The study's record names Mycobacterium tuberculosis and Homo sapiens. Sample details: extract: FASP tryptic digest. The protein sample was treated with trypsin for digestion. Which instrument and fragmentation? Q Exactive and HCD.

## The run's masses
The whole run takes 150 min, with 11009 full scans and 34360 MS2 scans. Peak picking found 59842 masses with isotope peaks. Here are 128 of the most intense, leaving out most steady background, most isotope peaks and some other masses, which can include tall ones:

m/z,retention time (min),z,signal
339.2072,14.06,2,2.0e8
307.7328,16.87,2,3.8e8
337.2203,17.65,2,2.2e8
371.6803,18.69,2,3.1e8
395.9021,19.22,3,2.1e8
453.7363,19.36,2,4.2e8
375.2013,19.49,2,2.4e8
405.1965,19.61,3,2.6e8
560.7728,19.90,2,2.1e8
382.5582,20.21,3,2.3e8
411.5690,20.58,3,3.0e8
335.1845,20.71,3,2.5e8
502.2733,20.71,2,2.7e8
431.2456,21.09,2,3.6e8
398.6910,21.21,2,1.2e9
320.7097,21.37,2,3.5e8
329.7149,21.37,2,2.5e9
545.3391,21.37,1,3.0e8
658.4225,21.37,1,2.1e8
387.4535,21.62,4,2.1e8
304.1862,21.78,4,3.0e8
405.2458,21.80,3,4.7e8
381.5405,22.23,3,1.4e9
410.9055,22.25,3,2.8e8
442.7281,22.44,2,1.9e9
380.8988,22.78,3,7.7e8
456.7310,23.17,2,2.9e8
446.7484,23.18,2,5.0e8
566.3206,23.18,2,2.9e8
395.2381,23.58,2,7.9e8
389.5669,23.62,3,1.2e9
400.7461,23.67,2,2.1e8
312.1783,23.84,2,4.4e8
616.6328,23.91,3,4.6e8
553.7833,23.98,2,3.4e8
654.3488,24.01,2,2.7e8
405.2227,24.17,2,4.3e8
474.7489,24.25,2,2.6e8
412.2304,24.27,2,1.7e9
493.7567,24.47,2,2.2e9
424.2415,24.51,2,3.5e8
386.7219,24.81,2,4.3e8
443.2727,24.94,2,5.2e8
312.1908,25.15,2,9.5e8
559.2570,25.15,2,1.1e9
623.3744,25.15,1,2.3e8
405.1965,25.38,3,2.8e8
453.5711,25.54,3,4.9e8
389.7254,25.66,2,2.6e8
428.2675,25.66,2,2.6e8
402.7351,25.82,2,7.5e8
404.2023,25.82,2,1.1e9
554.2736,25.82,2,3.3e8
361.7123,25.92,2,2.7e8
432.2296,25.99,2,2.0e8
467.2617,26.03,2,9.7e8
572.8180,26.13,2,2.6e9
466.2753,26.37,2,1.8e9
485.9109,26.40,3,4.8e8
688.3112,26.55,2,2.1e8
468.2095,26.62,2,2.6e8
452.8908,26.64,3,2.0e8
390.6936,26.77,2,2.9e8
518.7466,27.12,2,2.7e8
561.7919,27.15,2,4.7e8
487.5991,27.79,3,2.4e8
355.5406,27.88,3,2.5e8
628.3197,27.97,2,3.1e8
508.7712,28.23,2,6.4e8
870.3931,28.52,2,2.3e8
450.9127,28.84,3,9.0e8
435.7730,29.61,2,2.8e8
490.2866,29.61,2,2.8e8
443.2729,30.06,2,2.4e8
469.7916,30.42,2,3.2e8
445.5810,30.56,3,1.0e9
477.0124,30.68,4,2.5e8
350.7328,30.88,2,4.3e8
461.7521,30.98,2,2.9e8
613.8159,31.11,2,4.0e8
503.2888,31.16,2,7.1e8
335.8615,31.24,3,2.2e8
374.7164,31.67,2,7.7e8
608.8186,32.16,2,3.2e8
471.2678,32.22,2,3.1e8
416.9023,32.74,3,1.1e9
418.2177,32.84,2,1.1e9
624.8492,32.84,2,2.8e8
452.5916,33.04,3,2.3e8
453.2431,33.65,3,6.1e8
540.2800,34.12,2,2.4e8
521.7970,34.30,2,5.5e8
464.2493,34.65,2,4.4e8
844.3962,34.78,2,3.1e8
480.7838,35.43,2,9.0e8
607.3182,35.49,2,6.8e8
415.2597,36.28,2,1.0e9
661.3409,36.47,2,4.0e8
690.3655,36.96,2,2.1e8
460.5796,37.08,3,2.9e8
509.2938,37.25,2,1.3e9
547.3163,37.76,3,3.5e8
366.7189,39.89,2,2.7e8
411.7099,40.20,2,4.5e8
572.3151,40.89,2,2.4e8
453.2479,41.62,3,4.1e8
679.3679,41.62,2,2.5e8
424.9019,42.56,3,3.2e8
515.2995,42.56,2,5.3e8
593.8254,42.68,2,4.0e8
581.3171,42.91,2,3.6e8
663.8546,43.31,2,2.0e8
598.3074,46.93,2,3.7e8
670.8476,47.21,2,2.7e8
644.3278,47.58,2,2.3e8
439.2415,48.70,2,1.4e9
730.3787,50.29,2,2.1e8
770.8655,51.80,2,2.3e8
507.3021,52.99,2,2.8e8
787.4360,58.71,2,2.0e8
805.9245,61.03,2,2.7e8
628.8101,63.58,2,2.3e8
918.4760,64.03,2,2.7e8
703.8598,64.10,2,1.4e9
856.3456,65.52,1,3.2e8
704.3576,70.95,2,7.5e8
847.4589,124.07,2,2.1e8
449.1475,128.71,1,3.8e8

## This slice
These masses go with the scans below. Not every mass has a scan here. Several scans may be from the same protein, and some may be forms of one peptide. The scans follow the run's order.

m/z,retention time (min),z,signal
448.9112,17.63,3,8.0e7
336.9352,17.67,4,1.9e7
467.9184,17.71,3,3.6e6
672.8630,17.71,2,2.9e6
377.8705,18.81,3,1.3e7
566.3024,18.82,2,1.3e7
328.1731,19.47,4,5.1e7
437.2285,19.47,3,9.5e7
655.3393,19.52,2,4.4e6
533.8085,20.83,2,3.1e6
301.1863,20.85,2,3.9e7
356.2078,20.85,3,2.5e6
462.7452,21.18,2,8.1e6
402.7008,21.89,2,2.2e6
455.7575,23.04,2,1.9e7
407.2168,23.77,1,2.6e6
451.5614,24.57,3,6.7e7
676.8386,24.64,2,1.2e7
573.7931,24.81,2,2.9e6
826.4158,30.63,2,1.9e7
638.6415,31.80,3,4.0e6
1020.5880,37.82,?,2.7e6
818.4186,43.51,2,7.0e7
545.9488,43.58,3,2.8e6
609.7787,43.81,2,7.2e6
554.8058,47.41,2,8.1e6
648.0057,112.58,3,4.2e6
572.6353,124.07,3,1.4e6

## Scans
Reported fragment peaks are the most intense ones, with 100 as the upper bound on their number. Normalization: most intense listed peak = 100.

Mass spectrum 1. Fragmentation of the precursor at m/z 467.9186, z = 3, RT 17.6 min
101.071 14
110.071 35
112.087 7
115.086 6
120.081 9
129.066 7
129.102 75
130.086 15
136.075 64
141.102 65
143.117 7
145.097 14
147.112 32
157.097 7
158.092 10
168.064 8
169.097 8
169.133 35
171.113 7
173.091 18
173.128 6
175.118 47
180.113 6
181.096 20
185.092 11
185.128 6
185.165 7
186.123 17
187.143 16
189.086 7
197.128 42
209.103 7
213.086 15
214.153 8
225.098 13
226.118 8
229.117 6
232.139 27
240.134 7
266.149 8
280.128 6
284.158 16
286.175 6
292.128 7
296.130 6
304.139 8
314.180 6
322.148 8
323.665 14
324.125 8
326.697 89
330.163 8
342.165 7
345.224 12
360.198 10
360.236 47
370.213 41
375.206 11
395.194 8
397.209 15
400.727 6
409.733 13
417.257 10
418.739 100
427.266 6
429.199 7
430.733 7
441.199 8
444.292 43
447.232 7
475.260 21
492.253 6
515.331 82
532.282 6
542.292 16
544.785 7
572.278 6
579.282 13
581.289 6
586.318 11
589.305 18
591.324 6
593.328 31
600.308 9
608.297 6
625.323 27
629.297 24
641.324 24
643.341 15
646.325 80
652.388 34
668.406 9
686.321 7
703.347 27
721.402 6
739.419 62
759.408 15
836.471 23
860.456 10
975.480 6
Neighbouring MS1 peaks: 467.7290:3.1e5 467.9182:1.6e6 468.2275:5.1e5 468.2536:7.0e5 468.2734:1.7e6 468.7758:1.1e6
Labelled peaks: 175.118 -> y(1) +R, 232.139 -> y(2) +G, 360.236 -> y(3) +K, 475.260 -> y(4) +D, 589.305 -> y(5) +N, 646.325 -> y(6) +G, 323.665 -> y(6)^2, 759.408 -> y(7) +L, 860.456 -> y(8) +T, 430.733 -> y(8)^2, 975.480 -> y(9) +D, 544.785 -> y(10)^2 +L, 186.123 -> b(1) +(+57.02)-K, 314.180 -> b(2) +Q, 427.266 -> b(3) +L, 542.292 -> b(4) +D, 643.341 -> b(5) +T, 158.092 -> y(1)-17, 572.278 -> y(5)-17, 629.297 -> y(6)-17, 600.308 -> y(11)-17^2, 625.323 -> b(5)-18, 330.163 -> internal LDT, 101.071 -> imm(Q), 112.087 -> imm(R-17)
Putative peptide: (+57.02)-KQLDTLGNDKGR, 65%; K(+57.02)QLDTLGNDKGR, 20%

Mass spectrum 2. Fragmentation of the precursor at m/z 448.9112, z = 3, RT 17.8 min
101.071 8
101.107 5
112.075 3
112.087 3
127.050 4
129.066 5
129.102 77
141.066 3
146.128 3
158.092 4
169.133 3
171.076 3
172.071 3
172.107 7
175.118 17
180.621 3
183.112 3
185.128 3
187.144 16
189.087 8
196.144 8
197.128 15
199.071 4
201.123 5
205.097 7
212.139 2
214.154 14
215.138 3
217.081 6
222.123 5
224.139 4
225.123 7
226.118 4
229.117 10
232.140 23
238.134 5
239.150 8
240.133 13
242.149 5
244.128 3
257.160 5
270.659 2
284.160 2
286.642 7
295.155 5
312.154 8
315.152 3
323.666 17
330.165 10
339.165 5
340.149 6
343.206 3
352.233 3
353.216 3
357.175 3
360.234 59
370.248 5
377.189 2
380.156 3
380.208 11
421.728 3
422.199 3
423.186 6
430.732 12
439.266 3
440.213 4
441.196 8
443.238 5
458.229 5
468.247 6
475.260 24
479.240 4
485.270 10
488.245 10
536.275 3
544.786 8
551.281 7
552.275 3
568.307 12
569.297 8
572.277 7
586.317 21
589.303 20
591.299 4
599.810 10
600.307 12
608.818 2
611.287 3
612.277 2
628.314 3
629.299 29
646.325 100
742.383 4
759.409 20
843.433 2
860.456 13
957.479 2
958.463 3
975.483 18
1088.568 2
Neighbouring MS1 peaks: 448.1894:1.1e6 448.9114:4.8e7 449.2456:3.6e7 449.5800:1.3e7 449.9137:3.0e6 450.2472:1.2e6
Labelled peaks: 175.118 -> y(1) +R, 232.140 -> y(2) +G, 360.234 -> y(3) +K, 180.621 -> y(3)^2, 475.260 -> y(4) +D, 238.134 -> y(4)^2, 589.303 -> y(5) +N, 295.155 -> y(5)^2, 646.325 -> y(6) +G, 323.666 -> y(6)^2, 759.409 -> y(7) +L, 380.208 -> y(7)^2, 860.456 -> y(8) +T, 430.732 -> y(8)^2, 975.483 -> y(9) +D, 488.245 -> y(9)^2, 1088.568 -> y(10) +L, 544.786 -> y(10)^2, 608.818 -> y(11)^2 +Q, 257.160 -> b(2) +KQ, 370.248 -> b(3) +L, 485.270 -> b(4) +D, 586.317 -> b(5) +T, 158.092 -> y(1)-17, 343.206 -> y(3)-17, 172.107 -> y(3)-17^2, 572.277 -> y(5)-17, 286.642 -> y(5)-17^2, 628.314 -> y(6)-18, 629.299 -> y(6)-17, 315.152 -> y(6)-17^2, 742.383 -> y(7)-17, 843.433 -> y(8)-17, 421.728 -> y(8)-18^2, 957.479 -> y(9)-18, 958.463 -> y(9)-17, 479.240 -> y(9)-18^2, 536.275 -> y(10)-17^2, 599.810 -> y(11)-18^2, 600.307 -> y(11)-17^2, 239.150 -> b(2)-18, 240.133 -> b(2)-17, 352.233 -> b(3)-18, 353.216 -> b(3)-17, 468.247 -> b(4)-17, 568.307 -> b(5)-18, 569.297 -> b(5)-17, 101.107 -> a(1), 443.238 -> p-17^3, 172.071 -> internal GN, 187.144 -> internal TL-28, 189.087 -> internal DT-28, 197.128 -> internal TL-18, 199.071 -> internal DT-18, 201.123 -> internal LD-28, 214.154 -> internal QL-28, 215.138 -> internal TL, 217.081 -> internal DT, 229.117 -> internal LD, 242.149 -> internal QL, 244.128 -> internal DK, 312.154 -> internal LDT-18, 330.165 -> internal LDT, 357.175 -> internal QLD, 101.071 -> imm(Q), 112.087 -> imm(R-17)
Putative peptide: KQLDTLGNDKGR, 99%

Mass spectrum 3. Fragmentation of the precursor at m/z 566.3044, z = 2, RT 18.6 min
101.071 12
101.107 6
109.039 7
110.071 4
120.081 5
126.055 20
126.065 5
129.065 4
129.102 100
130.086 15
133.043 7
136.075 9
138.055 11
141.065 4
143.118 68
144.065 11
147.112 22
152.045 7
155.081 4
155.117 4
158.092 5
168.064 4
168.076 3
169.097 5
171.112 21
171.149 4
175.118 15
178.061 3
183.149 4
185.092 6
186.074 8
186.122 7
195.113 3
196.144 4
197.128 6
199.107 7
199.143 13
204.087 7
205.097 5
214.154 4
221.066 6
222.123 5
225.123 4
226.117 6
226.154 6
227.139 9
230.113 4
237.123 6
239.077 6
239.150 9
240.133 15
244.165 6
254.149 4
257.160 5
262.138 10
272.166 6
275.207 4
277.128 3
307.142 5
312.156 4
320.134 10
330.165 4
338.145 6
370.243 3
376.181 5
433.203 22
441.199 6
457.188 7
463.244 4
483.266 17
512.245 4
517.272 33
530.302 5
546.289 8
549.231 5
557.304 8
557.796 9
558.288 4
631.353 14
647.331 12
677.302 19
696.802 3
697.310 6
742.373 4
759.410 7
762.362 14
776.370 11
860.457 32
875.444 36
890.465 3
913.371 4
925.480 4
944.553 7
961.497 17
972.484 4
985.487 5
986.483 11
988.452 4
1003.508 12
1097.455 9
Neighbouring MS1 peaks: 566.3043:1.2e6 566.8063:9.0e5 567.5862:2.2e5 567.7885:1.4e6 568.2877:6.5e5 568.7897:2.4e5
Compared with scan 2, the neutral mass is about 213.12 Da lighter. Recurring here: scan 2's b(2) and b(3). Moved by the same mass: scan 2's y(3) to 147.112 (y(1) here), y(4) to 262.138 (y(2) here), y(5) to 376.181 (y(3) here), y(6) to 433.203 (y(4) here), y(7) to 546.289 (y(5) here).
Labelled peaks: 147.112 -> y(1) +K, 262.138 -> y(2) +D, 376.181 -> y(3) +N, 433.203 -> y(4) +G, 546.289 -> y(5) +L, 647.331 -> y(6) +T, 762.362 -> y(7) +D, 875.444 -> y(8) +L, 1003.508 -> y(9) +Q, 257.160 -> b(2) +KQ, 370.243 -> b(3) +L, 985.487 -> b(9), 129.102 -> y(1)-18, 130.086 -> y(1)-17, 986.483 -> y(9)-17, 239.150 -> b(2)-18, 240.133 -> b(2)-17, 101.107 -> a(1), 557.304 -> p-18^2, 557.796 -> p-17^2, 312.156 -> internal LDT-18, 330.165 -> internal LDT, 101.071 -> imm(Q)
Putative peptide: KQLDTLGNDK, 99%

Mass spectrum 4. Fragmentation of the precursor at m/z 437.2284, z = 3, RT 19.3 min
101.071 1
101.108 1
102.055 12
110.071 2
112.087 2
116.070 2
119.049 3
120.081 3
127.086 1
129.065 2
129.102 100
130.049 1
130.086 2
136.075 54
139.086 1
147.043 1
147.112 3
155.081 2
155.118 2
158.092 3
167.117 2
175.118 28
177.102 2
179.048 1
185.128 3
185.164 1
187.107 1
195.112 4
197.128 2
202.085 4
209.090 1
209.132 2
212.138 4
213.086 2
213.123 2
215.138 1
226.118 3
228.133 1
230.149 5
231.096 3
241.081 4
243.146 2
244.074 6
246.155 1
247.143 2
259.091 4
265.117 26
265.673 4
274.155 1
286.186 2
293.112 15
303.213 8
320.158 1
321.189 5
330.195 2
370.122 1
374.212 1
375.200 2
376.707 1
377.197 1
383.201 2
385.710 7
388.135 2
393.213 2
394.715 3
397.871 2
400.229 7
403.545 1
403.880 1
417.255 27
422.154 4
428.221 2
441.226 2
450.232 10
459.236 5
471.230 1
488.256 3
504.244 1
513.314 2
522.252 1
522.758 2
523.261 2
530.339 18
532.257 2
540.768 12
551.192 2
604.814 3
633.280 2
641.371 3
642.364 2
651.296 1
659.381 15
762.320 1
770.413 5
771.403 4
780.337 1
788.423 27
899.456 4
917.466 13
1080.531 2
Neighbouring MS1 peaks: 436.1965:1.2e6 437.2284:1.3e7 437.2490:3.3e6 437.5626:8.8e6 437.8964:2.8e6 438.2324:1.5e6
Labelled peaks: 175.118 -> y(1) +R, 303.213 -> y(2) +K, 417.255 -> y(3) +N, 209.132 -> y(3)^2, 530.339 -> y(4) +I, 265.673 -> y(4)^2, 659.381 -> y(5) +E, 330.195 -> y(5)^2, 788.423 -> y(6) +E, 394.715 -> y(6)^2, 917.466 -> y(7) +E, 459.236 -> y(7)^2, 1080.531 -> y(8) +Y, 540.768 -> y(8)^2, 604.814 -> y(9)^2 +K, 403.545 -> y(9)^3, 230.149 -> b(2) +TK, 393.213 -> b(3) +Y, 522.252 -> b(4) +E, 651.296 -> b(5) +E, 780.337 -> b(6) +E, 158.092 -> y(1)-17, 286.186 -> y(2)-17, 400.229 -> y(3)-17, 513.314 -> y(4)-17, 641.371 -> y(5)-18, 321.189 -> y(5)-18^2, 770.413 -> y(6)-18, 771.403 -> y(6)-17, 385.710 -> y(6)-18^2, 899.456 -> y(7)-18, 450.232 -> y(7)-18^2, 532.257 -> y(8)-17^2, 212.138 -> b(2)-18, 213.123 -> b(2)-17, 375.200 -> b(3)-18, 633.280 -> b(5)-18, 228.133 -> internal IN, 231.096 -> internal EE-28, 241.081 -> internal EE-18, 243.146 -> internal NK, 259.091 -> internal EE, 265.117 -> internal YE-28, 293.112 -> internal YE, 370.122 -> internal EEE-18, 388.135 -> internal EEE, 422.154 -> internal YEE, 551.192 -> internal YEEE, 101.108 -> imm(K), 102.055 -> imm(E), 112.087 -> imm(R-17), 136.075 -> imm(Y), 403.880 -> y(9)^3 iso1
Putative peptide: TKYEEEINKR, 99%

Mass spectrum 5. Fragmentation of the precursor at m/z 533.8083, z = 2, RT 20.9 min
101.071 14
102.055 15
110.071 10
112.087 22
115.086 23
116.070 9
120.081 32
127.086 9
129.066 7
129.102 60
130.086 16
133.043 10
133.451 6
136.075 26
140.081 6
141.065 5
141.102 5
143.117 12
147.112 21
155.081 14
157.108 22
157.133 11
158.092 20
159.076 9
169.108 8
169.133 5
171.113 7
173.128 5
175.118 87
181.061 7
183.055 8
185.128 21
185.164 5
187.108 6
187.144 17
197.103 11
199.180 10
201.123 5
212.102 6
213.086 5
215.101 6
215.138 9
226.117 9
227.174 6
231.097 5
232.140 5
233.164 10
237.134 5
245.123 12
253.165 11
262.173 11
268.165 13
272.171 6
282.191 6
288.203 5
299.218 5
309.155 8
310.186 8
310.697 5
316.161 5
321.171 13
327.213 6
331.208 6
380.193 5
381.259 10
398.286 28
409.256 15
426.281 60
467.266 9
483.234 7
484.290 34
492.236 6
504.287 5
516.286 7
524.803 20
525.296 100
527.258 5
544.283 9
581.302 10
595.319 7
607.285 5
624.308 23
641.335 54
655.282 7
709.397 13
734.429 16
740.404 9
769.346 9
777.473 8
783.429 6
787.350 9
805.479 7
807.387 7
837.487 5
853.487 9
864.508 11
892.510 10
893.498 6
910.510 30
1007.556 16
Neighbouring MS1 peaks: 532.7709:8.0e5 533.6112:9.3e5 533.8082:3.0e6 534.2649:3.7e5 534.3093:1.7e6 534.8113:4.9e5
Labelled peaks: 175.118 -> y(1) +R, 544.283 -> y(5), 641.335 -> y(6) +P, 321.171 -> y(6)^2, 740.404 -> y(7) +V, 853.487 -> y(8) +L, 910.510 -> y(9) +G, 327.213 -> b(3) +RGL, 426.281 -> b(4) +V, 262.173 -> b(5)^2 +P, 310.697 -> b(6)^2 +P, 734.429 -> b(7) +N, 157.108 -> y(1)-18, 158.092 -> y(1)-17, 245.123 -> y(2)-17, 316.161 -> y(3)-17, 527.258 -> y(5)-17, 624.308 -> y(6)-17, 197.103 -> b(2)-17, 310.186 -> b(3)-17, 409.256 -> b(4)-17, 253.165 -> b(5)-18^2, 299.218 -> a(3), 398.286 -> a(4), 524.803 -> p-18^2, 525.296 -> p-17^2, 141.065 -> internal AS-18, 143.117 -> internal GL-28, 159.076 -> internal AS, 171.113 -> internal GL, 212.102 -> internal PN, 309.155 -> internal PPN, 380.193 -> internal PPNA, 112.087 -> imm(R-17)
Putative peptide: RGLVPPNASR, 99%

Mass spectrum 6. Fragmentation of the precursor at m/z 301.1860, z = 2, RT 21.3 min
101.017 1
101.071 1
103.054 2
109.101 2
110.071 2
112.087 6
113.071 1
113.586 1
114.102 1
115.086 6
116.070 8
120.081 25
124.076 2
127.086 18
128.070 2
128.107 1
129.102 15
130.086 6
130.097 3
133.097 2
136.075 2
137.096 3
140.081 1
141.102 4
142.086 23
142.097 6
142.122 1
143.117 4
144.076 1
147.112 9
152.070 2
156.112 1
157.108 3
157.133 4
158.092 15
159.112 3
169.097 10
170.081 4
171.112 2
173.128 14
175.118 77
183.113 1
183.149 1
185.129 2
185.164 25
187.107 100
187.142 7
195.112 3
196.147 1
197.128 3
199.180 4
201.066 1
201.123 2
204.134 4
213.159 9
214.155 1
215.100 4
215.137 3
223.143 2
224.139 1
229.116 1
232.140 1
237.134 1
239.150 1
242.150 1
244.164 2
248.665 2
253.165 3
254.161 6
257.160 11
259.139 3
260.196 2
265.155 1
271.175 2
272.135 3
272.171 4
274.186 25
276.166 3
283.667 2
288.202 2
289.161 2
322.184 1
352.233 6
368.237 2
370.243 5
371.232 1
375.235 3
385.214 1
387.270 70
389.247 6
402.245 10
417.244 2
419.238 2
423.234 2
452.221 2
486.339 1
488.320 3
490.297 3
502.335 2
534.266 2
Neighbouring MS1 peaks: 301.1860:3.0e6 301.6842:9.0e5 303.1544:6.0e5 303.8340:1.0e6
Labelled peaks: 147.112 -> y(1) +K, 204.134 -> y(2) +G, 417.244 -> y(5) +VGG, 185.129 -> b(2) +AI, 129.102 -> y(1)-18, 130.086 -> y(1)-17, 187.107 -> y(2)-17, 257.160 -> y(6)-17^2, 157.133 -> a(2)
Putative peptide: AIVGGGK, 70%; another sequence or form, 30%

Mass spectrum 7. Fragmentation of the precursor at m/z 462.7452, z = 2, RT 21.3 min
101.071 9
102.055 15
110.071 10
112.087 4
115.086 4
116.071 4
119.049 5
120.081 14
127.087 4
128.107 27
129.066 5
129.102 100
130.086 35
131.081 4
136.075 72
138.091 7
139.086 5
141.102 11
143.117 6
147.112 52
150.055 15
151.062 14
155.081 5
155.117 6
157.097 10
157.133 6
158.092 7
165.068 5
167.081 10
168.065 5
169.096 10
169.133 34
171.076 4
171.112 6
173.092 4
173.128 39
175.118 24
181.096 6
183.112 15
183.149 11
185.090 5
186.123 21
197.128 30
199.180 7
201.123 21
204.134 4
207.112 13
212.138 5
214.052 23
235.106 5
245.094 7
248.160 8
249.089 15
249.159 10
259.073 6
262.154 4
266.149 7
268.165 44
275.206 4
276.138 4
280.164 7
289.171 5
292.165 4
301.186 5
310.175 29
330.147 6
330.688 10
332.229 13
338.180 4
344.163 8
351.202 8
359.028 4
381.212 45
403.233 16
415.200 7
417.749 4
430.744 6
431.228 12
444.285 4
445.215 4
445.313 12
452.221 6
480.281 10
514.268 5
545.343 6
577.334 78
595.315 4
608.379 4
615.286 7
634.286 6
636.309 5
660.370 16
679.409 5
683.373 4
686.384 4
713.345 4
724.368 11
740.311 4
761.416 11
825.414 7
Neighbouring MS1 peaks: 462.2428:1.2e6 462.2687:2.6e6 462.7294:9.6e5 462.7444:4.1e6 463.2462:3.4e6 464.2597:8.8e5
Labelled peaks: 147.112 -> y(1) +K, 310.175 -> y(2) +Y, 381.212 -> y(3) +A, 480.281 -> y(4) +V, 577.334 -> y(5) +P, 289.171 -> y(5)^2, 724.368 -> y(6) +M(+15.99), 825.414 -> y(7) +T, 201.123 -> b(2) +VT, 445.215 -> b(4) +M(+15.99)P, 129.102 -> y(1)-18, 130.086 -> y(1)-17, 292.165 -> y(2)-18, 660.370 -> y(6)-64, 761.416 -> y(7)-64, 183.112 -> b(2)-18, 330.147 -> b(3)-18, 173.128 -> a(2), 430.744 -> p-64^2, 268.165 -> internal PVA, 344.163 -> internal M(+15.99)PV, 415.200 -> internal M(+15.99)PVA, 431.228 -> internal PVAY, 136.075 -> imm(Y)
Putative peptide: VTM(+15.99)PVAYK, 99%

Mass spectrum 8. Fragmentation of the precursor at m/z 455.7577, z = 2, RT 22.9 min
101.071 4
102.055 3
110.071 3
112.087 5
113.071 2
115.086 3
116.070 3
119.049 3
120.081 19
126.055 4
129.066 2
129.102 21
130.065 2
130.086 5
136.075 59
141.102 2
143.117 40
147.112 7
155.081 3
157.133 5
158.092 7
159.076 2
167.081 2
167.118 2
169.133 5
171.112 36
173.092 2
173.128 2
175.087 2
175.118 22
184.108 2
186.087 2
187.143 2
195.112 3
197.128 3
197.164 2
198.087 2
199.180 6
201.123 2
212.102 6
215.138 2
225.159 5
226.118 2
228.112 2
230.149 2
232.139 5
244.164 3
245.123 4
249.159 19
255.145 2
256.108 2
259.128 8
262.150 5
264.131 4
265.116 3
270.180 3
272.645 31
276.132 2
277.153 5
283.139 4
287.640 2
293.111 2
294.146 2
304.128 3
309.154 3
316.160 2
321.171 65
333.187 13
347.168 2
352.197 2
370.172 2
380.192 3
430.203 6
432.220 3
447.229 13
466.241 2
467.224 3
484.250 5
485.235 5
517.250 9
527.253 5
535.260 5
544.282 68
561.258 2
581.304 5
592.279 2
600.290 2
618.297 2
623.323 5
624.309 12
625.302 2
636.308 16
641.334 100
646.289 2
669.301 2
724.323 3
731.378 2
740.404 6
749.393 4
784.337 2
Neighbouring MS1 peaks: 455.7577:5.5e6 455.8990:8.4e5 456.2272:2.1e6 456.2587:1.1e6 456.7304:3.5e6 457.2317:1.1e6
Against scan 5, the neutral mass is about 156.10 Da lighter. Recurring here: scan 5's y(1), y(5), y(6), y(6)^2 and y(7). Shifted by that mass: scan 5's b(3) to 171.112 (b(2) here), b(4) to 270.180 (b(3) here).
Labelled peaks: 175.118 -> y(1) +R, 262.150 -> y(2) +S, 333.187 -> y(3) +A, 447.229 -> y(4) +N, 544.282 -> y(5) +P, 272.645 -> y(5)^2, 641.334 -> y(6) +P, 321.171 -> y(6)^2, 740.404 -> y(7) +V, 171.112 -> b(2) +GL, 270.180 -> b(3) +V, 158.092 -> y(1)-17, 245.123 -> y(2)-17, 316.160 -> y(3)-17, 430.203 -> y(4)-17, 527.253 -> y(5)-17, 264.131 -> y(5)-17^2, 623.323 -> y(6)-18, 624.309 -> y(6)-17, 143.117 -> a(2), 159.076 -> internal AS, 167.118 -> internal PP-28, 169.133 -> internal VP-28, 184.108 -> internal PN-28, 186.087 -> internal NA, 195.112 -> internal PP, 197.128 -> internal VP, 212.102 -> internal PN, 283.139 -> internal PNA, 309.154 -> internal PPN, 370.172 -> internal PNAS, 380.192 -> internal PPNA, 467.224 -> internal PPNAS, 112.087 -> imm(R-17)
Putative peptide: GLVPPNASR, 99%

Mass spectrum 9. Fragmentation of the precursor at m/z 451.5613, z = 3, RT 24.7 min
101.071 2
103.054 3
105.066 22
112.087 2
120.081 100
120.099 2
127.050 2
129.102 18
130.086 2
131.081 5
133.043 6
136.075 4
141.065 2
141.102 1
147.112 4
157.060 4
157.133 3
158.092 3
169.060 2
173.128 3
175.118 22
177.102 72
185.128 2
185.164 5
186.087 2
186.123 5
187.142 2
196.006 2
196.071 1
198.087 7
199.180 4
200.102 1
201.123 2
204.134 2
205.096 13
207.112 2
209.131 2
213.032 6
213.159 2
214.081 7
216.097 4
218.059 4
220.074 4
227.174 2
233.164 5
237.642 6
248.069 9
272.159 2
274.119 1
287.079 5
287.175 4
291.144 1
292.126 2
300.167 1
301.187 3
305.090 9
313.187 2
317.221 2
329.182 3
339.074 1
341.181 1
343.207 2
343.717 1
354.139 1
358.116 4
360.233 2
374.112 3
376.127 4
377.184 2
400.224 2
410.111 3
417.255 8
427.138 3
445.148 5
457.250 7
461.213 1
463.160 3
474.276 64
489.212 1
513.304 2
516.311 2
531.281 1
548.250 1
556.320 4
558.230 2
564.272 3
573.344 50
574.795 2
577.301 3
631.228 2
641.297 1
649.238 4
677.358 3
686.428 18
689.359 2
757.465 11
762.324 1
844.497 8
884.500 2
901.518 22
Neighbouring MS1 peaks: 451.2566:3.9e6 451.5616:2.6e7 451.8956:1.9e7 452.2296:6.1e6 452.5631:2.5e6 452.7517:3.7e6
Labelled peaks: 175.118 -> y(1) +R, 360.233 -> y(3) +GK, 417.255 -> y(4) +G, 209.131 -> y(4)^2, 474.276 -> y(5) +G, 237.642 -> y(5)^2, 573.344 -> y(6) +V, 287.175 -> y(6)^2, 686.428 -> y(7) +I, 343.717 -> y(7)^2, 757.465 -> y(8) +A, 844.497 -> y(9) +S, 901.518 -> y(10) +G, 531.281 -> y(11)^2 +C(+57.02), 574.795 -> y(12)^2 +S, 205.096 -> b(2) +GF, 292.126 -> b(3) +S, 158.092 -> y(1)-17, 343.207 -> y(3)-17, 457.250 -> y(5)-17, 556.320 -> y(6)-17, 274.119 -> b(3)-18, 649.238 -> b(7)-18, 762.324 -> b(8)-18, 177.102 -> a(2), 157.133 -> internal AI-28, 185.128 -> internal AI, 185.164 -> internal IV-28, 186.123 -> internal GK, 198.087 -> internal GSA-18, 213.159 -> internal IV, 216.097 -> internal GSA, 218.059 -> internal C(+57.02)G, 220.074 -> internal SC(+57.02)-28, 248.069 -> internal SC(+57.02), 272.159 -> internal SAI, 287.079 -> internal SC(+57.02)G-18, 300.167 -> internal GGGK, 305.090 -> internal SC(+57.02)G, 329.182 -> internal GSAI, 376.127 -> internal C(+57.02)GSA, 112.087 -> imm(R-17), 120.081 -> imm(F), 133.043 -> imm(C(cam))
Putative peptide: GFSC(+57.02)GSAIVGGGKR, 99%

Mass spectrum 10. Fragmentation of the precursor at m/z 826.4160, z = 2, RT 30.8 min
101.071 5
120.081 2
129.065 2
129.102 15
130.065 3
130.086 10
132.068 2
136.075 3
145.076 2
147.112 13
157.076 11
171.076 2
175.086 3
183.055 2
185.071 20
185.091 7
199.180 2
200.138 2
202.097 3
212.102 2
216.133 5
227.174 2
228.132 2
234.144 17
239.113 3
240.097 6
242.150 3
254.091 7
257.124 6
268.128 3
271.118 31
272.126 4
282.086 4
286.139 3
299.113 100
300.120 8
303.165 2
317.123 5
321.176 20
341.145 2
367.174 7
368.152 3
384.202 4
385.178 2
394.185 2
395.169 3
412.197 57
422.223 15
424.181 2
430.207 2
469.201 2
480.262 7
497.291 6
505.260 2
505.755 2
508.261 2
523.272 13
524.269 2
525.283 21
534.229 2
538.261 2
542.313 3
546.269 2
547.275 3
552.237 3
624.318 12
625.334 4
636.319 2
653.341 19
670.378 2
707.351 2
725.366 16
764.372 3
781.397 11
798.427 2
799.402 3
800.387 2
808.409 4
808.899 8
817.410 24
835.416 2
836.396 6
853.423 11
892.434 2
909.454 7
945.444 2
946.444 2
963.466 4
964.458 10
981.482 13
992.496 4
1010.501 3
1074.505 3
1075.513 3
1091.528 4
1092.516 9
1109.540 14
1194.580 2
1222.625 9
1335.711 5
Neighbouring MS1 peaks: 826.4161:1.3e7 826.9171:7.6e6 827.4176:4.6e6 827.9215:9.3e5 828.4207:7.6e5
Labelled peaks: 147.112 -> y(1) +K, 234.144 -> y(2) +S, 321.176 -> y(3) +S, 422.223 -> y(4) +T, 523.272 -> y(5) +T, 624.318 -> y(6) +T, 725.366 -> y(7) +T, 853.423 -> y(8) +Q, 981.482 -> y(9) +Q, 1109.540 -> y(10) +Q, 1222.625 -> y(11) +L, 1335.711 -> y(12) +L, 317.123 -> b(2) +W(+15.99)N, 430.207 -> b(3) +L, 799.402 -> b(6) +LQQ, 129.102 -> y(1)-18, 130.086 -> y(1)-17, 216.133 -> y(2)-18, 303.165 -> y(3)-18, 505.260 -> y(5)-18, 707.351 -> y(7)-18, 835.416 -> y(8)-18, 836.396 -> y(8)-17, 963.466 -> y(9)-18, 964.458 -> y(9)-17, 1091.528 -> y(10)-18, 1092.516 -> y(10)-17, 546.269 -> y(10)-18^2, 299.113 -> b(2)-18, 412.197 -> b(3)-18, 525.283 -> b(4)-18, 653.341 -> b(5)-18, 781.397 -> b(6)-18, 909.454 -> b(7)-18, 1010.501 -> b(8)-18, 175.086 -> a(1), 817.410 -> p-18^2, 199.180 -> internal LL-28, 200.138 -> internal NL-28, 227.174 -> internal LL, 228.132 -> internal NL, 242.150 -> internal LQ, 257.124 -> internal QQ, 101.071 -> imm(Q)
Putative peptide: W(+15.99)NLLQQQTTTTSSK, 75%; another sequence or form, 25%

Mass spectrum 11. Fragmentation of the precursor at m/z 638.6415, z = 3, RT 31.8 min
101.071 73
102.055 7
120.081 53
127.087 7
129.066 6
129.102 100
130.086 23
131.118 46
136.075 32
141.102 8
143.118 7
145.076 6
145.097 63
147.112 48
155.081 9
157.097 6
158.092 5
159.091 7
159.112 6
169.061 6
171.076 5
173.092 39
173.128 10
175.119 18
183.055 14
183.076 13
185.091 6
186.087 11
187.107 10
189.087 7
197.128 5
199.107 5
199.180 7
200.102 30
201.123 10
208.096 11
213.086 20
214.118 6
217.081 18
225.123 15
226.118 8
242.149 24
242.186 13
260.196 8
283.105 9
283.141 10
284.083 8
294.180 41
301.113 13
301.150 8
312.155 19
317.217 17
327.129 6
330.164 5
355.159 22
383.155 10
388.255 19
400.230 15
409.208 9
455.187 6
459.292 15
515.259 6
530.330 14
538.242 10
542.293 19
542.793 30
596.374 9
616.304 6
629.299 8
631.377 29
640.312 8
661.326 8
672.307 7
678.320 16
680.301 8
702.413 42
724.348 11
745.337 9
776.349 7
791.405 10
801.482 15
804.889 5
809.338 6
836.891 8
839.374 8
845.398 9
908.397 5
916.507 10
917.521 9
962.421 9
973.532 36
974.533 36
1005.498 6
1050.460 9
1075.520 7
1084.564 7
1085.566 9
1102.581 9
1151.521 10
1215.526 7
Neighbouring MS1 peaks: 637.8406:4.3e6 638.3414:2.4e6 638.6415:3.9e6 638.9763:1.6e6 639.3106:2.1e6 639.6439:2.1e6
Labelled peaks: 147.112 -> y(1) +K, 294.180 -> y(2) +F, 409.208 -> y(3) +D, 538.242 -> y(4) +E, 724.348 -> y(6) +SV, 839.374 -> y(7) +D, 1215.526 -> y(10) +TM(+15.99)Q, 672.307 -> y(11)^2 +K, 836.891 -> y(14)^2 +SEL, 242.149 -> b(2) +LQ, 129.102 -> y(1)-18, 130.086 -> y(1)-17, 1151.521 -> y(10)-64, 640.312 -> y(11)-64^2, 804.889 -> y(14)-64^2, 225.123 -> b(2)-17, 312.155 -> b(3)-17, 101.071 -> imm(Q), 102.055 -> imm(E), 120.081 -> imm(F)
Putative peptide: LQSELKTM(+15.99)QDSVEDFK, 99%

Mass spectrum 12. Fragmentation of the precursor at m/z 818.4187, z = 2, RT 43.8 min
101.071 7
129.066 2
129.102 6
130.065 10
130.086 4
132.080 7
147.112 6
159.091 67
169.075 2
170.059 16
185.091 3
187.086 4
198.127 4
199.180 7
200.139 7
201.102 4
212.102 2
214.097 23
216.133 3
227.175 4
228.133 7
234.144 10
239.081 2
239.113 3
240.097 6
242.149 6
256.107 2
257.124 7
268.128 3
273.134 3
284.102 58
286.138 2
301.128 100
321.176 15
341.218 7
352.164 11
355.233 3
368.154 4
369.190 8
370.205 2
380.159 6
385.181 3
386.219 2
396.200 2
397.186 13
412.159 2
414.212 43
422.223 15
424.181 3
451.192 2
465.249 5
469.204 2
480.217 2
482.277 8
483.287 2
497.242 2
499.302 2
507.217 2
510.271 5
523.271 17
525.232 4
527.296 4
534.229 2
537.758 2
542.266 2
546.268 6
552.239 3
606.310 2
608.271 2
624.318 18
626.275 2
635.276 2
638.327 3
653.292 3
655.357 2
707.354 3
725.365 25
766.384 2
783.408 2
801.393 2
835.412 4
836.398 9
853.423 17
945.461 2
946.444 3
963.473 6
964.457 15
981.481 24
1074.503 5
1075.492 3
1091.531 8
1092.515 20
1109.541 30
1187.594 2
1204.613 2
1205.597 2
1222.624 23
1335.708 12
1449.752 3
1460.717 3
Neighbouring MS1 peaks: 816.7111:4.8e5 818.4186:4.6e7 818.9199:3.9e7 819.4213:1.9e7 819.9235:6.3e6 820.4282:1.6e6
Labelled peaks: 147.112 -> y(1) +K, 234.144 -> y(2) +S, 321.176 -> y(3) +S, 422.223 -> y(4) +T, 523.271 -> y(5) +T, 624.318 -> y(6) +T, 725.365 -> y(7) +T, 853.423 -> y(8) +Q, 981.481 -> y(9) +Q, 1109.541 -> y(10) +Q, 1222.624 -> y(11) +L, 1335.708 -> y(12) +L, 1449.752 -> y(13) +N, 301.128 -> b(2) +WN, 414.212 -> b(3) +L, 527.296 -> b(4) +L, 655.357 -> b(5) +Q, 783.408 -> b(6) +Q, 129.102 -> y(1)-18, 130.086 -> y(1)-17, 216.133 -> y(2)-18, 606.310 -> y(6)-18, 707.354 -> y(7)-18, 835.412 -> y(8)-18, 836.398 -> y(8)-17, 963.473 -> y(9)-18, 964.457 -> y(9)-17, 1091.531 -> y(10)-18, 1092.515 -> y(10)-17, 546.268 -> y(10)-18^2, 1204.613 -> y(11)-18, 1205.597 -> y(11)-17, 284.102 -> b(2)-17, 396.200 -> b(3)-18, 397.186 -> b(3)-17, 510.271 -> b(4)-17, 638.327 -> b(5)-17, 766.384 -> b(6)-17, 273.134 -> a(2), 386.219 -> a(3), 499.302 -> a(4), 199.180 -> internal LL-28, 200.139 -> internal NL-28, 227.175 -> internal LL, 228.133 -> internal NL, 242.149 -> internal LQ, 257.124 -> internal QQ, 341.218 -> internal NLL, 355.233 -> internal LLQ, 370.205 -> internal LQQ, 385.181 -> internal QQQ, 101.071 -> imm(Q), 159.091 -> imm(W)
Putative peptide: WNLLQQQTTTTSSK, 99%

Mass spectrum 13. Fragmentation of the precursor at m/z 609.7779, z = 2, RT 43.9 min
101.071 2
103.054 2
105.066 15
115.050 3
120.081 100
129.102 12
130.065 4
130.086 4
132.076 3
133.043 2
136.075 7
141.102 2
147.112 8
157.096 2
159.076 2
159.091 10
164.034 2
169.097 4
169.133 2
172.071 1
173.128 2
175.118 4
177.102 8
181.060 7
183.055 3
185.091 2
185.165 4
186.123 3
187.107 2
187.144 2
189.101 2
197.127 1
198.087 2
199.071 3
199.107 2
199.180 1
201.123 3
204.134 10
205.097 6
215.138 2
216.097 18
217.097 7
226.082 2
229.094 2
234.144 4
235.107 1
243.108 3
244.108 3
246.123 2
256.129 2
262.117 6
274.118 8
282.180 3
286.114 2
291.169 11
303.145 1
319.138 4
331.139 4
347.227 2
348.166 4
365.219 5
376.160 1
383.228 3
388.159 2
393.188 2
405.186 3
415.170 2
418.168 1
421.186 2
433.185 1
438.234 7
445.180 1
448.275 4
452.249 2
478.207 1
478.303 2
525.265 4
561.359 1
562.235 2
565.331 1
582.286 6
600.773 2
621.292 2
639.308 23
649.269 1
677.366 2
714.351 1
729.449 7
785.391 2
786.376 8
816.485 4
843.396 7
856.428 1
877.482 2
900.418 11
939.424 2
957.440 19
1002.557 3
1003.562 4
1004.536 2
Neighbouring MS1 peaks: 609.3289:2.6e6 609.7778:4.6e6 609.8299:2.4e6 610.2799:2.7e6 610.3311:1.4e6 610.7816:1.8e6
Labelled peaks: 147.112 -> y(1) +K, 204.134 -> y(2) +G, 291.169 -> y(3) +S, 438.234 -> y(4) +F, 525.265 -> y(5) +S, 582.286 -> y(6) +G, 639.308 -> y(7) +G, 786.376 -> y(8) +F, 843.396 -> y(9) +G, 900.418 -> y(10) +G, 957.440 -> y(11) +G, 115.050 -> b(2) +GG, 262.117 -> b(3) +F, 319.138 -> b(4) +G, 376.160 -> b(5) +G, 433.185 -> b(6) +G, 129.102 -> y(1)-18, 130.086 -> y(1)-17, 186.123 -> y(2)-18, 187.107 -> y(2)-17, 621.292 -> y(7)-18, 939.424 -> y(11)-18, 244.108 -> b(3)-18, 415.170 -> b(6)-18, 562.235 -> b(7)-18, 348.166 -> a(5), 405.186 -> a(6), 600.773 -> p-18^2, 172.071 -> internal GGG, 177.102 -> internal GF-28, 205.097 -> internal GF, 217.097 -> internal SF-18, 235.107 -> internal SF, 120.081 -> imm(F)
Putative peptide: GGFGGGFGGSFSGK, 99%

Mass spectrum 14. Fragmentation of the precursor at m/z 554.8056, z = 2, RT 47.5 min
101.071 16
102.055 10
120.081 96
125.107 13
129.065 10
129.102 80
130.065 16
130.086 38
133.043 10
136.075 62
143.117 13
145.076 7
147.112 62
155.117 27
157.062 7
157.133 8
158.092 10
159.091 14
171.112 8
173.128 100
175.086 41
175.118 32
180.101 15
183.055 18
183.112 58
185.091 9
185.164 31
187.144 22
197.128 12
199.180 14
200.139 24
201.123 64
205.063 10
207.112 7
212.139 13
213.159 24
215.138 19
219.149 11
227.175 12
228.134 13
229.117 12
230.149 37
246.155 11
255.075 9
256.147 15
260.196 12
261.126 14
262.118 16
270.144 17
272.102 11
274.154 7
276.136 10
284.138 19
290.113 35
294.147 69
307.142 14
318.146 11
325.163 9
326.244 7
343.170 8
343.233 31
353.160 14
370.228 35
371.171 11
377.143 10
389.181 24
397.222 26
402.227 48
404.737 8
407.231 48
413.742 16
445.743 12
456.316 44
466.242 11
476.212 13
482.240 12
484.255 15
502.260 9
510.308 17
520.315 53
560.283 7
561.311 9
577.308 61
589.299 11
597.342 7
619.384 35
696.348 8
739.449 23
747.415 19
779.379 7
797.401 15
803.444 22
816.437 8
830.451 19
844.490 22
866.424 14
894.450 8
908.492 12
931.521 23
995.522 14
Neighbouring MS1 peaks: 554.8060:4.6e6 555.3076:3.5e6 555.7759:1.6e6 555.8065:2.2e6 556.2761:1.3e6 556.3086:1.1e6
Labelled peaks: 147.112 -> y(1) +K, 294.147 -> y(2) +M(+15.99), 407.231 -> y(3) +L, 520.315 -> y(4) +L, 619.384 -> y(5) +V, 908.492 -> y(7) +SW(+15.99), 995.522 -> y(8) +S, 201.123 -> b(2) +LS, 589.299 -> b(5) +SW(+15.99)V, 129.102 -> y(1)-18, 130.086 -> y(1)-17, 230.149 -> y(2)-64, 276.136 -> y(2)-18, 343.233 -> y(3)-64, 456.316 -> y(4)-64, 844.490 -> y(7)-64, 445.743 -> y(7)-18^2, 931.521 -> y(8)-64, 183.112 -> b(2)-18, 270.144 -> b(3)-18, 173.128 -> a(2), 326.244 -> internal VLL, 371.171 -> internal SW(+15.99)V-18, 377.143 -> internal SSW(+15.99), 389.181 -> internal SW(+15.99)V, 476.212 -> internal SSW(+15.99)V, 159.091 -> imm(W)
Putative peptide: LSSW(+15.99)VLLM(+15.99)K, 75%; another sequence or form, 25%

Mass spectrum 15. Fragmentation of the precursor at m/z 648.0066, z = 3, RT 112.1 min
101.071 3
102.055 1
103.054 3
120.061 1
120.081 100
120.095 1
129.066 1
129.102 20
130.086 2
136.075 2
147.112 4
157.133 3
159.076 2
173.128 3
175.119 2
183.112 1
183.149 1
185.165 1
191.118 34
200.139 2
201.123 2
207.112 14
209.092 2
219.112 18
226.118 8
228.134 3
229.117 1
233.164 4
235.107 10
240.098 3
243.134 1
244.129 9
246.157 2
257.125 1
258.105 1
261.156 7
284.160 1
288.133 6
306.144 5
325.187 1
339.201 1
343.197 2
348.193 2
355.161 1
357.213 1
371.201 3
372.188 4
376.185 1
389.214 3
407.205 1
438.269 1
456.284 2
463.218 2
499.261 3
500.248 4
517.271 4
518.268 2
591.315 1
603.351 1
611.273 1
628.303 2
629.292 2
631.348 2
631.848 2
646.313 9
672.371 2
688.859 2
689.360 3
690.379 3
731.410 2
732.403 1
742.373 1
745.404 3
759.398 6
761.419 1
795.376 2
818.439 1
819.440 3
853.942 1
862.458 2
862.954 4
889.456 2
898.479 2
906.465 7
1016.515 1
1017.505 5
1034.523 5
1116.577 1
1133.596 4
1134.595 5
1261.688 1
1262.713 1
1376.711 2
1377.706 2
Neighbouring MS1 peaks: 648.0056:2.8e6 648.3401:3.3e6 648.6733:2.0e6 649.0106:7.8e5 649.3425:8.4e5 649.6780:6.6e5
Labelled peaks: 147.112 -> y(1) +K, 261.156 -> y(2) +N, 389.214 -> y(3) +Q, 517.271 -> y(4) +Q, 646.313 -> y(5) +E, 759.398 -> y(6) +L, 906.465 -> y(7) +F, 1034.523 -> y(8) +Q, 1133.596 -> y(9) +V, 1261.688 -> y(10) +K, 631.348 -> y(10)^2, 1376.711 -> y(11) +D, 688.859 -> y(11)^2, 745.404 -> y(12)^2 +I, 862.458 -> y(14)^2 +SF, 219.112 -> b(2) +FA, 306.144 -> b(3) +S, 129.102 -> y(1)-18, 130.086 -> y(1)-17, 244.129 -> y(2)-17, 372.188 -> y(3)-17, 499.261 -> y(4)-18, 500.248 -> y(4)-17, 628.303 -> y(5)-18, 629.292 -> y(5)-17, 742.373 -> y(6)-17, 371.201 -> y(6)-18^2, 1016.515 -> y(8)-18, 1017.505 -> y(8)-17, 853.942 -> y(14)-17^2, 288.133 -> b(3)-18, 191.118 -> a(2), 159.076 -> internal AS, 200.139 -> internal VQ-28, 201.123 -> internal ID-28, 207.112 -> internal SF-28, 228.134 -> internal VQ, 229.117 -> internal ID, 235.107 -> internal SF, 243.134 -> internal LE, 257.125 -> internal QQ, 343.197 -> internal DKV, 348.193 -> internal SFI, 357.213 -> internal IDK, 376.185 -> internal FID, 456.284 -> internal IDKV, 463.218 -> internal SFID, 101.071 -> imm(Q), 102.055 -> imm(E), 120.081 -> imm(F), 631.848 -> y(10)^2 iso1, 689.360 -> y(11)^2 iso1, 1134.595 -> y(9) iso1, 1377.706 -> y(11) iso1
Putative peptide: FASFIDKVQFLEQQNK, 99%

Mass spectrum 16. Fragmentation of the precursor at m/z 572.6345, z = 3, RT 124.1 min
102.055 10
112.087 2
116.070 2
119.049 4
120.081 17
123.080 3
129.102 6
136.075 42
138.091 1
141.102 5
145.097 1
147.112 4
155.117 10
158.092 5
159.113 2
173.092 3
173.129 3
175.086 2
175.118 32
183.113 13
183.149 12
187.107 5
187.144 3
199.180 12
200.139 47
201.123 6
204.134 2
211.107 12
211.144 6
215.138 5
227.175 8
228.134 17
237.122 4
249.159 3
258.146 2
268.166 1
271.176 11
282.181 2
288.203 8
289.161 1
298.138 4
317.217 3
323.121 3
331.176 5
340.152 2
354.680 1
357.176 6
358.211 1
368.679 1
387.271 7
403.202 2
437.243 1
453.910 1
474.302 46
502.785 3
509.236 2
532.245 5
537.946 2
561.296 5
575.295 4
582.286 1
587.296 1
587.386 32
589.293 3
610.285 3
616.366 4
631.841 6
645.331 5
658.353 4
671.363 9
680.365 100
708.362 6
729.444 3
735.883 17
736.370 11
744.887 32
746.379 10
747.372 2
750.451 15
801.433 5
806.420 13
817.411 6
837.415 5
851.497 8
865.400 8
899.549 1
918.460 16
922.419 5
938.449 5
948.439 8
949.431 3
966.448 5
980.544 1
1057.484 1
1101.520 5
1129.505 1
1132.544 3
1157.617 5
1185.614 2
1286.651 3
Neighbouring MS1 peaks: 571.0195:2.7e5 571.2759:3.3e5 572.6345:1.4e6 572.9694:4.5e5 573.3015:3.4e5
Labelled peaks: none made
Putative peptide: unassigned

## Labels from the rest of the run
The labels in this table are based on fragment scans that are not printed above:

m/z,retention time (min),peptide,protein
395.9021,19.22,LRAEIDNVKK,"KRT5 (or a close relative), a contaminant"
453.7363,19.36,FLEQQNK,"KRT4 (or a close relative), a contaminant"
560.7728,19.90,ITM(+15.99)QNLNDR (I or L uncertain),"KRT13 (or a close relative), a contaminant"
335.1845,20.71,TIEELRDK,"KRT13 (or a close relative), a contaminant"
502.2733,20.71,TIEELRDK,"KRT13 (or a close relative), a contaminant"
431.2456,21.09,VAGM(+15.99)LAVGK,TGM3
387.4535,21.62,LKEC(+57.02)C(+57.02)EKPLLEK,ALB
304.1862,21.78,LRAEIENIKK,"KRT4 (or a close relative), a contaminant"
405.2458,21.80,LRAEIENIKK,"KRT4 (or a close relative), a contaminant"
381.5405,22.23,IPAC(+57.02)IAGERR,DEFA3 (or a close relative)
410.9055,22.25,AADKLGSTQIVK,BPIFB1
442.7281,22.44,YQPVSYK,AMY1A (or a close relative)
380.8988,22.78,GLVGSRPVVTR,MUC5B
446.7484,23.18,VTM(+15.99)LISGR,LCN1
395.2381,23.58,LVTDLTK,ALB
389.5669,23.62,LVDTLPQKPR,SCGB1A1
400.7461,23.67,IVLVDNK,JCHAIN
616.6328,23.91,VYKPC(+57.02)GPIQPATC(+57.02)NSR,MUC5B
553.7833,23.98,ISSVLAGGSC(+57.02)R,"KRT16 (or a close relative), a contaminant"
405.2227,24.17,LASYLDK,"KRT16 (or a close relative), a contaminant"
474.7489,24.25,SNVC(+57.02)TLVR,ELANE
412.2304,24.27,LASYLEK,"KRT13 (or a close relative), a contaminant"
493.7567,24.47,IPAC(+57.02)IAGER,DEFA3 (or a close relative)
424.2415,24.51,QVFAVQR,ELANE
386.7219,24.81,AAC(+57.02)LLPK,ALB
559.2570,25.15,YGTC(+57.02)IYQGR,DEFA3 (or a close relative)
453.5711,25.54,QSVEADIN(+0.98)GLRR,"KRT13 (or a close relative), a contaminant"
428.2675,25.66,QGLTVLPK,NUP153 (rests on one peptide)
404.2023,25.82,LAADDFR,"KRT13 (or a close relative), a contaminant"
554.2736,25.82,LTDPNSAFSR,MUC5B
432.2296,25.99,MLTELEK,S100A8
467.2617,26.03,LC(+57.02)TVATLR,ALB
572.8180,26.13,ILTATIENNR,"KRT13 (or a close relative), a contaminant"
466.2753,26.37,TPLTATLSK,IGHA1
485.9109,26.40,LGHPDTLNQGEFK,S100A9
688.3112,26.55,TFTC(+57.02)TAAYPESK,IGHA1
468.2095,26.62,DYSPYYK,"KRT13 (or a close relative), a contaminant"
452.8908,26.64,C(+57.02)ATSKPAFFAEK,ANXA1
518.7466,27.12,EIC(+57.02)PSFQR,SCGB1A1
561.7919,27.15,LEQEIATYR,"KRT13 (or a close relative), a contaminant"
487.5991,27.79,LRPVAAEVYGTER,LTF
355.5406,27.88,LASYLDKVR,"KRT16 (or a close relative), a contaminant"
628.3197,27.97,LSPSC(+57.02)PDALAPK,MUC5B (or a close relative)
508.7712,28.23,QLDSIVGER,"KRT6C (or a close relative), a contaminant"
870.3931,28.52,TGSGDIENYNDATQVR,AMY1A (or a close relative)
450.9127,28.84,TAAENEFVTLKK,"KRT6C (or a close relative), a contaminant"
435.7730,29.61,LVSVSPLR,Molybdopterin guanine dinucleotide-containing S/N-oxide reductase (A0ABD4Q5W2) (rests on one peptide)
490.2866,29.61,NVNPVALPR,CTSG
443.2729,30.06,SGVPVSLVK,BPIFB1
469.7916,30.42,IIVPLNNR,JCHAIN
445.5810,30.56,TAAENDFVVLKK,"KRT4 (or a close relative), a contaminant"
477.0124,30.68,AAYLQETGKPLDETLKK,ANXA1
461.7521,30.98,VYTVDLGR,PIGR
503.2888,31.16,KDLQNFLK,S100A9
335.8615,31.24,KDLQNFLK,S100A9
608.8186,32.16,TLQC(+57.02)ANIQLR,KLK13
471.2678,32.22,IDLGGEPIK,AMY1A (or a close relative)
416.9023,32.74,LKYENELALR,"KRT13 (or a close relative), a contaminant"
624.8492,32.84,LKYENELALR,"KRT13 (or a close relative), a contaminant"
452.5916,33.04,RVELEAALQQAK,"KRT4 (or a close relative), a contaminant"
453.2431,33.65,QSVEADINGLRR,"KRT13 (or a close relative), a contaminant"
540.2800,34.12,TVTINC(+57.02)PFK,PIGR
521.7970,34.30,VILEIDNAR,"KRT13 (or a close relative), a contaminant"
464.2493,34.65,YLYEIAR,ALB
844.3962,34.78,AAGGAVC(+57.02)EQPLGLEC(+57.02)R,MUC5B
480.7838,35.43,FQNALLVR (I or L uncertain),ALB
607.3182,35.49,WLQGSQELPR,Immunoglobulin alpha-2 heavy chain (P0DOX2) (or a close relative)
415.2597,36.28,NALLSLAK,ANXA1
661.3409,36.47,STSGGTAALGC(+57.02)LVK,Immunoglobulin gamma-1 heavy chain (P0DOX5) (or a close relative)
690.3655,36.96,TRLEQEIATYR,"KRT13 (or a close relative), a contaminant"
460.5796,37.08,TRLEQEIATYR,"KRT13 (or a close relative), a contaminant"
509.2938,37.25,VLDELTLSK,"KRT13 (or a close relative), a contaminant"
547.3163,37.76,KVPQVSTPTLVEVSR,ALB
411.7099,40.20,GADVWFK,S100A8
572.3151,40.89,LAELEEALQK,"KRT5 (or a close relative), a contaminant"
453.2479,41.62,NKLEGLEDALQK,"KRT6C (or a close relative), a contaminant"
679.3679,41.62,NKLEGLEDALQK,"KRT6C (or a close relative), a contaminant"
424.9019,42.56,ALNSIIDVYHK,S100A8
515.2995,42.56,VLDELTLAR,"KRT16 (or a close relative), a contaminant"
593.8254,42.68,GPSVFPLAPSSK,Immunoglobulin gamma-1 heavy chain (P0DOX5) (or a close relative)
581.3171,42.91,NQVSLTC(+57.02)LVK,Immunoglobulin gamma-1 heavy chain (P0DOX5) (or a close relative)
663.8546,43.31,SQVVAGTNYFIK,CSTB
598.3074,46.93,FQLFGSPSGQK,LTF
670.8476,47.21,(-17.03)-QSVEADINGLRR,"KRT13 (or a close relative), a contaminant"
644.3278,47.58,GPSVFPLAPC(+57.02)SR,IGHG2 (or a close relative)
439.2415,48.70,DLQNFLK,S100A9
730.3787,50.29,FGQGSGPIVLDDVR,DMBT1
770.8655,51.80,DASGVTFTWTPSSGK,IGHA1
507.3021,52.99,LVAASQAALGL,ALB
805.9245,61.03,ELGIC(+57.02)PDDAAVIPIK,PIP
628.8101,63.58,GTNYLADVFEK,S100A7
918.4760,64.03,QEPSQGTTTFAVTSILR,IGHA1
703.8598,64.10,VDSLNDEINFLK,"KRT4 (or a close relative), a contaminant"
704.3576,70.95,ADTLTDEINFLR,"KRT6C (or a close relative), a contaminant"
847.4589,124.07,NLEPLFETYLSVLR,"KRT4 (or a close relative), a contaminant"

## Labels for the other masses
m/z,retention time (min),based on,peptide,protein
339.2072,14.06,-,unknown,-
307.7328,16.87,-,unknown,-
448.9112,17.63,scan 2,KQLDTLGNDKGR,"KRT4 (or a close relative), a contaminant"
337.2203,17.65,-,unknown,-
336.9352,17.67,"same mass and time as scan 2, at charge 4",KQLDTLGNDKGR,"KRT4 (or a close relative), a contaminant"
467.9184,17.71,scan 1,(+57.02)-KQLDTLGNDKGR (site uncertain),"KRT4 (or a close relative), a contaminant"
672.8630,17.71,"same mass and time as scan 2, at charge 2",KQLDTLGNDKGR,"KRT4 (or a close relative), a contaminant"
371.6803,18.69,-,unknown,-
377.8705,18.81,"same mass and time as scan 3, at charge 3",KQLDTLGNDK,"KRT4 (or a close relative), a contaminant"
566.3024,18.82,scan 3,KQLDTLGNDK,"KRT4 (or a close relative), a contaminant"
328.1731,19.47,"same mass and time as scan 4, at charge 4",TKYEEEINKR,"KRT4 (or a close relative), a contaminant"
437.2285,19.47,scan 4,TKYEEEINKR,"KRT4 (or a close relative), a contaminant"
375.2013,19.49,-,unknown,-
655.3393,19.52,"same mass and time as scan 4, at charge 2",TKYEEEINKR,"KRT4 (or a close relative), a contaminant"
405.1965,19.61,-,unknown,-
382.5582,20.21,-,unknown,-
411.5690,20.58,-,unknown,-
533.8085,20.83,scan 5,RGLVPPNASR,LGALS7
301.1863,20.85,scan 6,AIVGGGK (uncertain),"KRT4 (or a close relative), a contaminant, if the peptide is right"
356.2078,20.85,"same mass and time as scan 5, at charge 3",RGLVPPNASR,LGALS7
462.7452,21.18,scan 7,VTM(+15.99)PVAYK,TGM1
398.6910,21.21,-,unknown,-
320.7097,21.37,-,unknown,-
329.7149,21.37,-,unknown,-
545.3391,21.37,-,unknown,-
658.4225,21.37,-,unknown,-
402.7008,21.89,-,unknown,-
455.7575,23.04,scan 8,GLVPPNASR,LGALS7
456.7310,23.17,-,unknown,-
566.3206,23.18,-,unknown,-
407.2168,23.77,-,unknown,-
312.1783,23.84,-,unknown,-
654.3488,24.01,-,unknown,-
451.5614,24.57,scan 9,GFSC(+57.02)GSAIVGGGKR,"KRT4 (or a close relative), a contaminant"
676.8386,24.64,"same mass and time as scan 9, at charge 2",GFSC(+57.02)GSAIVGGGKR,"KRT4 (or a close relative), a contaminant"
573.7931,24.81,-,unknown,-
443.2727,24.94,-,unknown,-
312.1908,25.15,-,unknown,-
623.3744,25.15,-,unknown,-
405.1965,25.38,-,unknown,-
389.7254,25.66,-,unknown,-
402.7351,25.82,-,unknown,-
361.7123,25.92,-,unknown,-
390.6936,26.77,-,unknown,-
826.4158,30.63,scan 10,W(+15.99)NLLQQQTTTTSSK (uncertain),"KRT4 (or a close relative), a contaminant, if the peptide is right"
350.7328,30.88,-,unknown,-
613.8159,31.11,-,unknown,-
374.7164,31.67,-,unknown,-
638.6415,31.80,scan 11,LQSELKTM(+15.99)QDSVEDFK,"KRT4 (or a close relative), a contaminant"
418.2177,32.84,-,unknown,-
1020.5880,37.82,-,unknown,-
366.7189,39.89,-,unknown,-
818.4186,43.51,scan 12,WNLLQQQTTTTSSK,"KRT4 (or a close relative), a contaminant"
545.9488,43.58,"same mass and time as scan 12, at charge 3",WNLLQQQTTTTSSK,"KRT4 (or a close relative), a contaminant"
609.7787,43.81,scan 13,GGFGGGFGGSFSGK,"KRT4 (or a close relative), a contaminant"
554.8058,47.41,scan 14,LSSW(+15.99)VLLM(+15.99)K (uncertain),"SERPINA1, if the peptide is right"
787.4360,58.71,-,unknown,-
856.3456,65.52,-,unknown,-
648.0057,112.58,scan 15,FASFIDKVQFLEQQNK,"KRT4 (or a close relative), a contaminant"
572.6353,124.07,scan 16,unknown,-
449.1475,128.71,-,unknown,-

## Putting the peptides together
- Scans 1, 2, 3, 4, 9, 11, 12, 13 and 15: 8 peptides of Keratin, type II cytoskeletal 4 (KRT4, P19013), a common contaminant. These scans cover residues 14-27, 83-96, 148-163, 169-182 and 197-234 of its 520 residues. Scans 6 and 10 may belong here too.
- Scans 5 and 8: 2 peptides of Galectin-7 (LGALS7, P47929). These scans cover residues 23-32 of its 136 residues.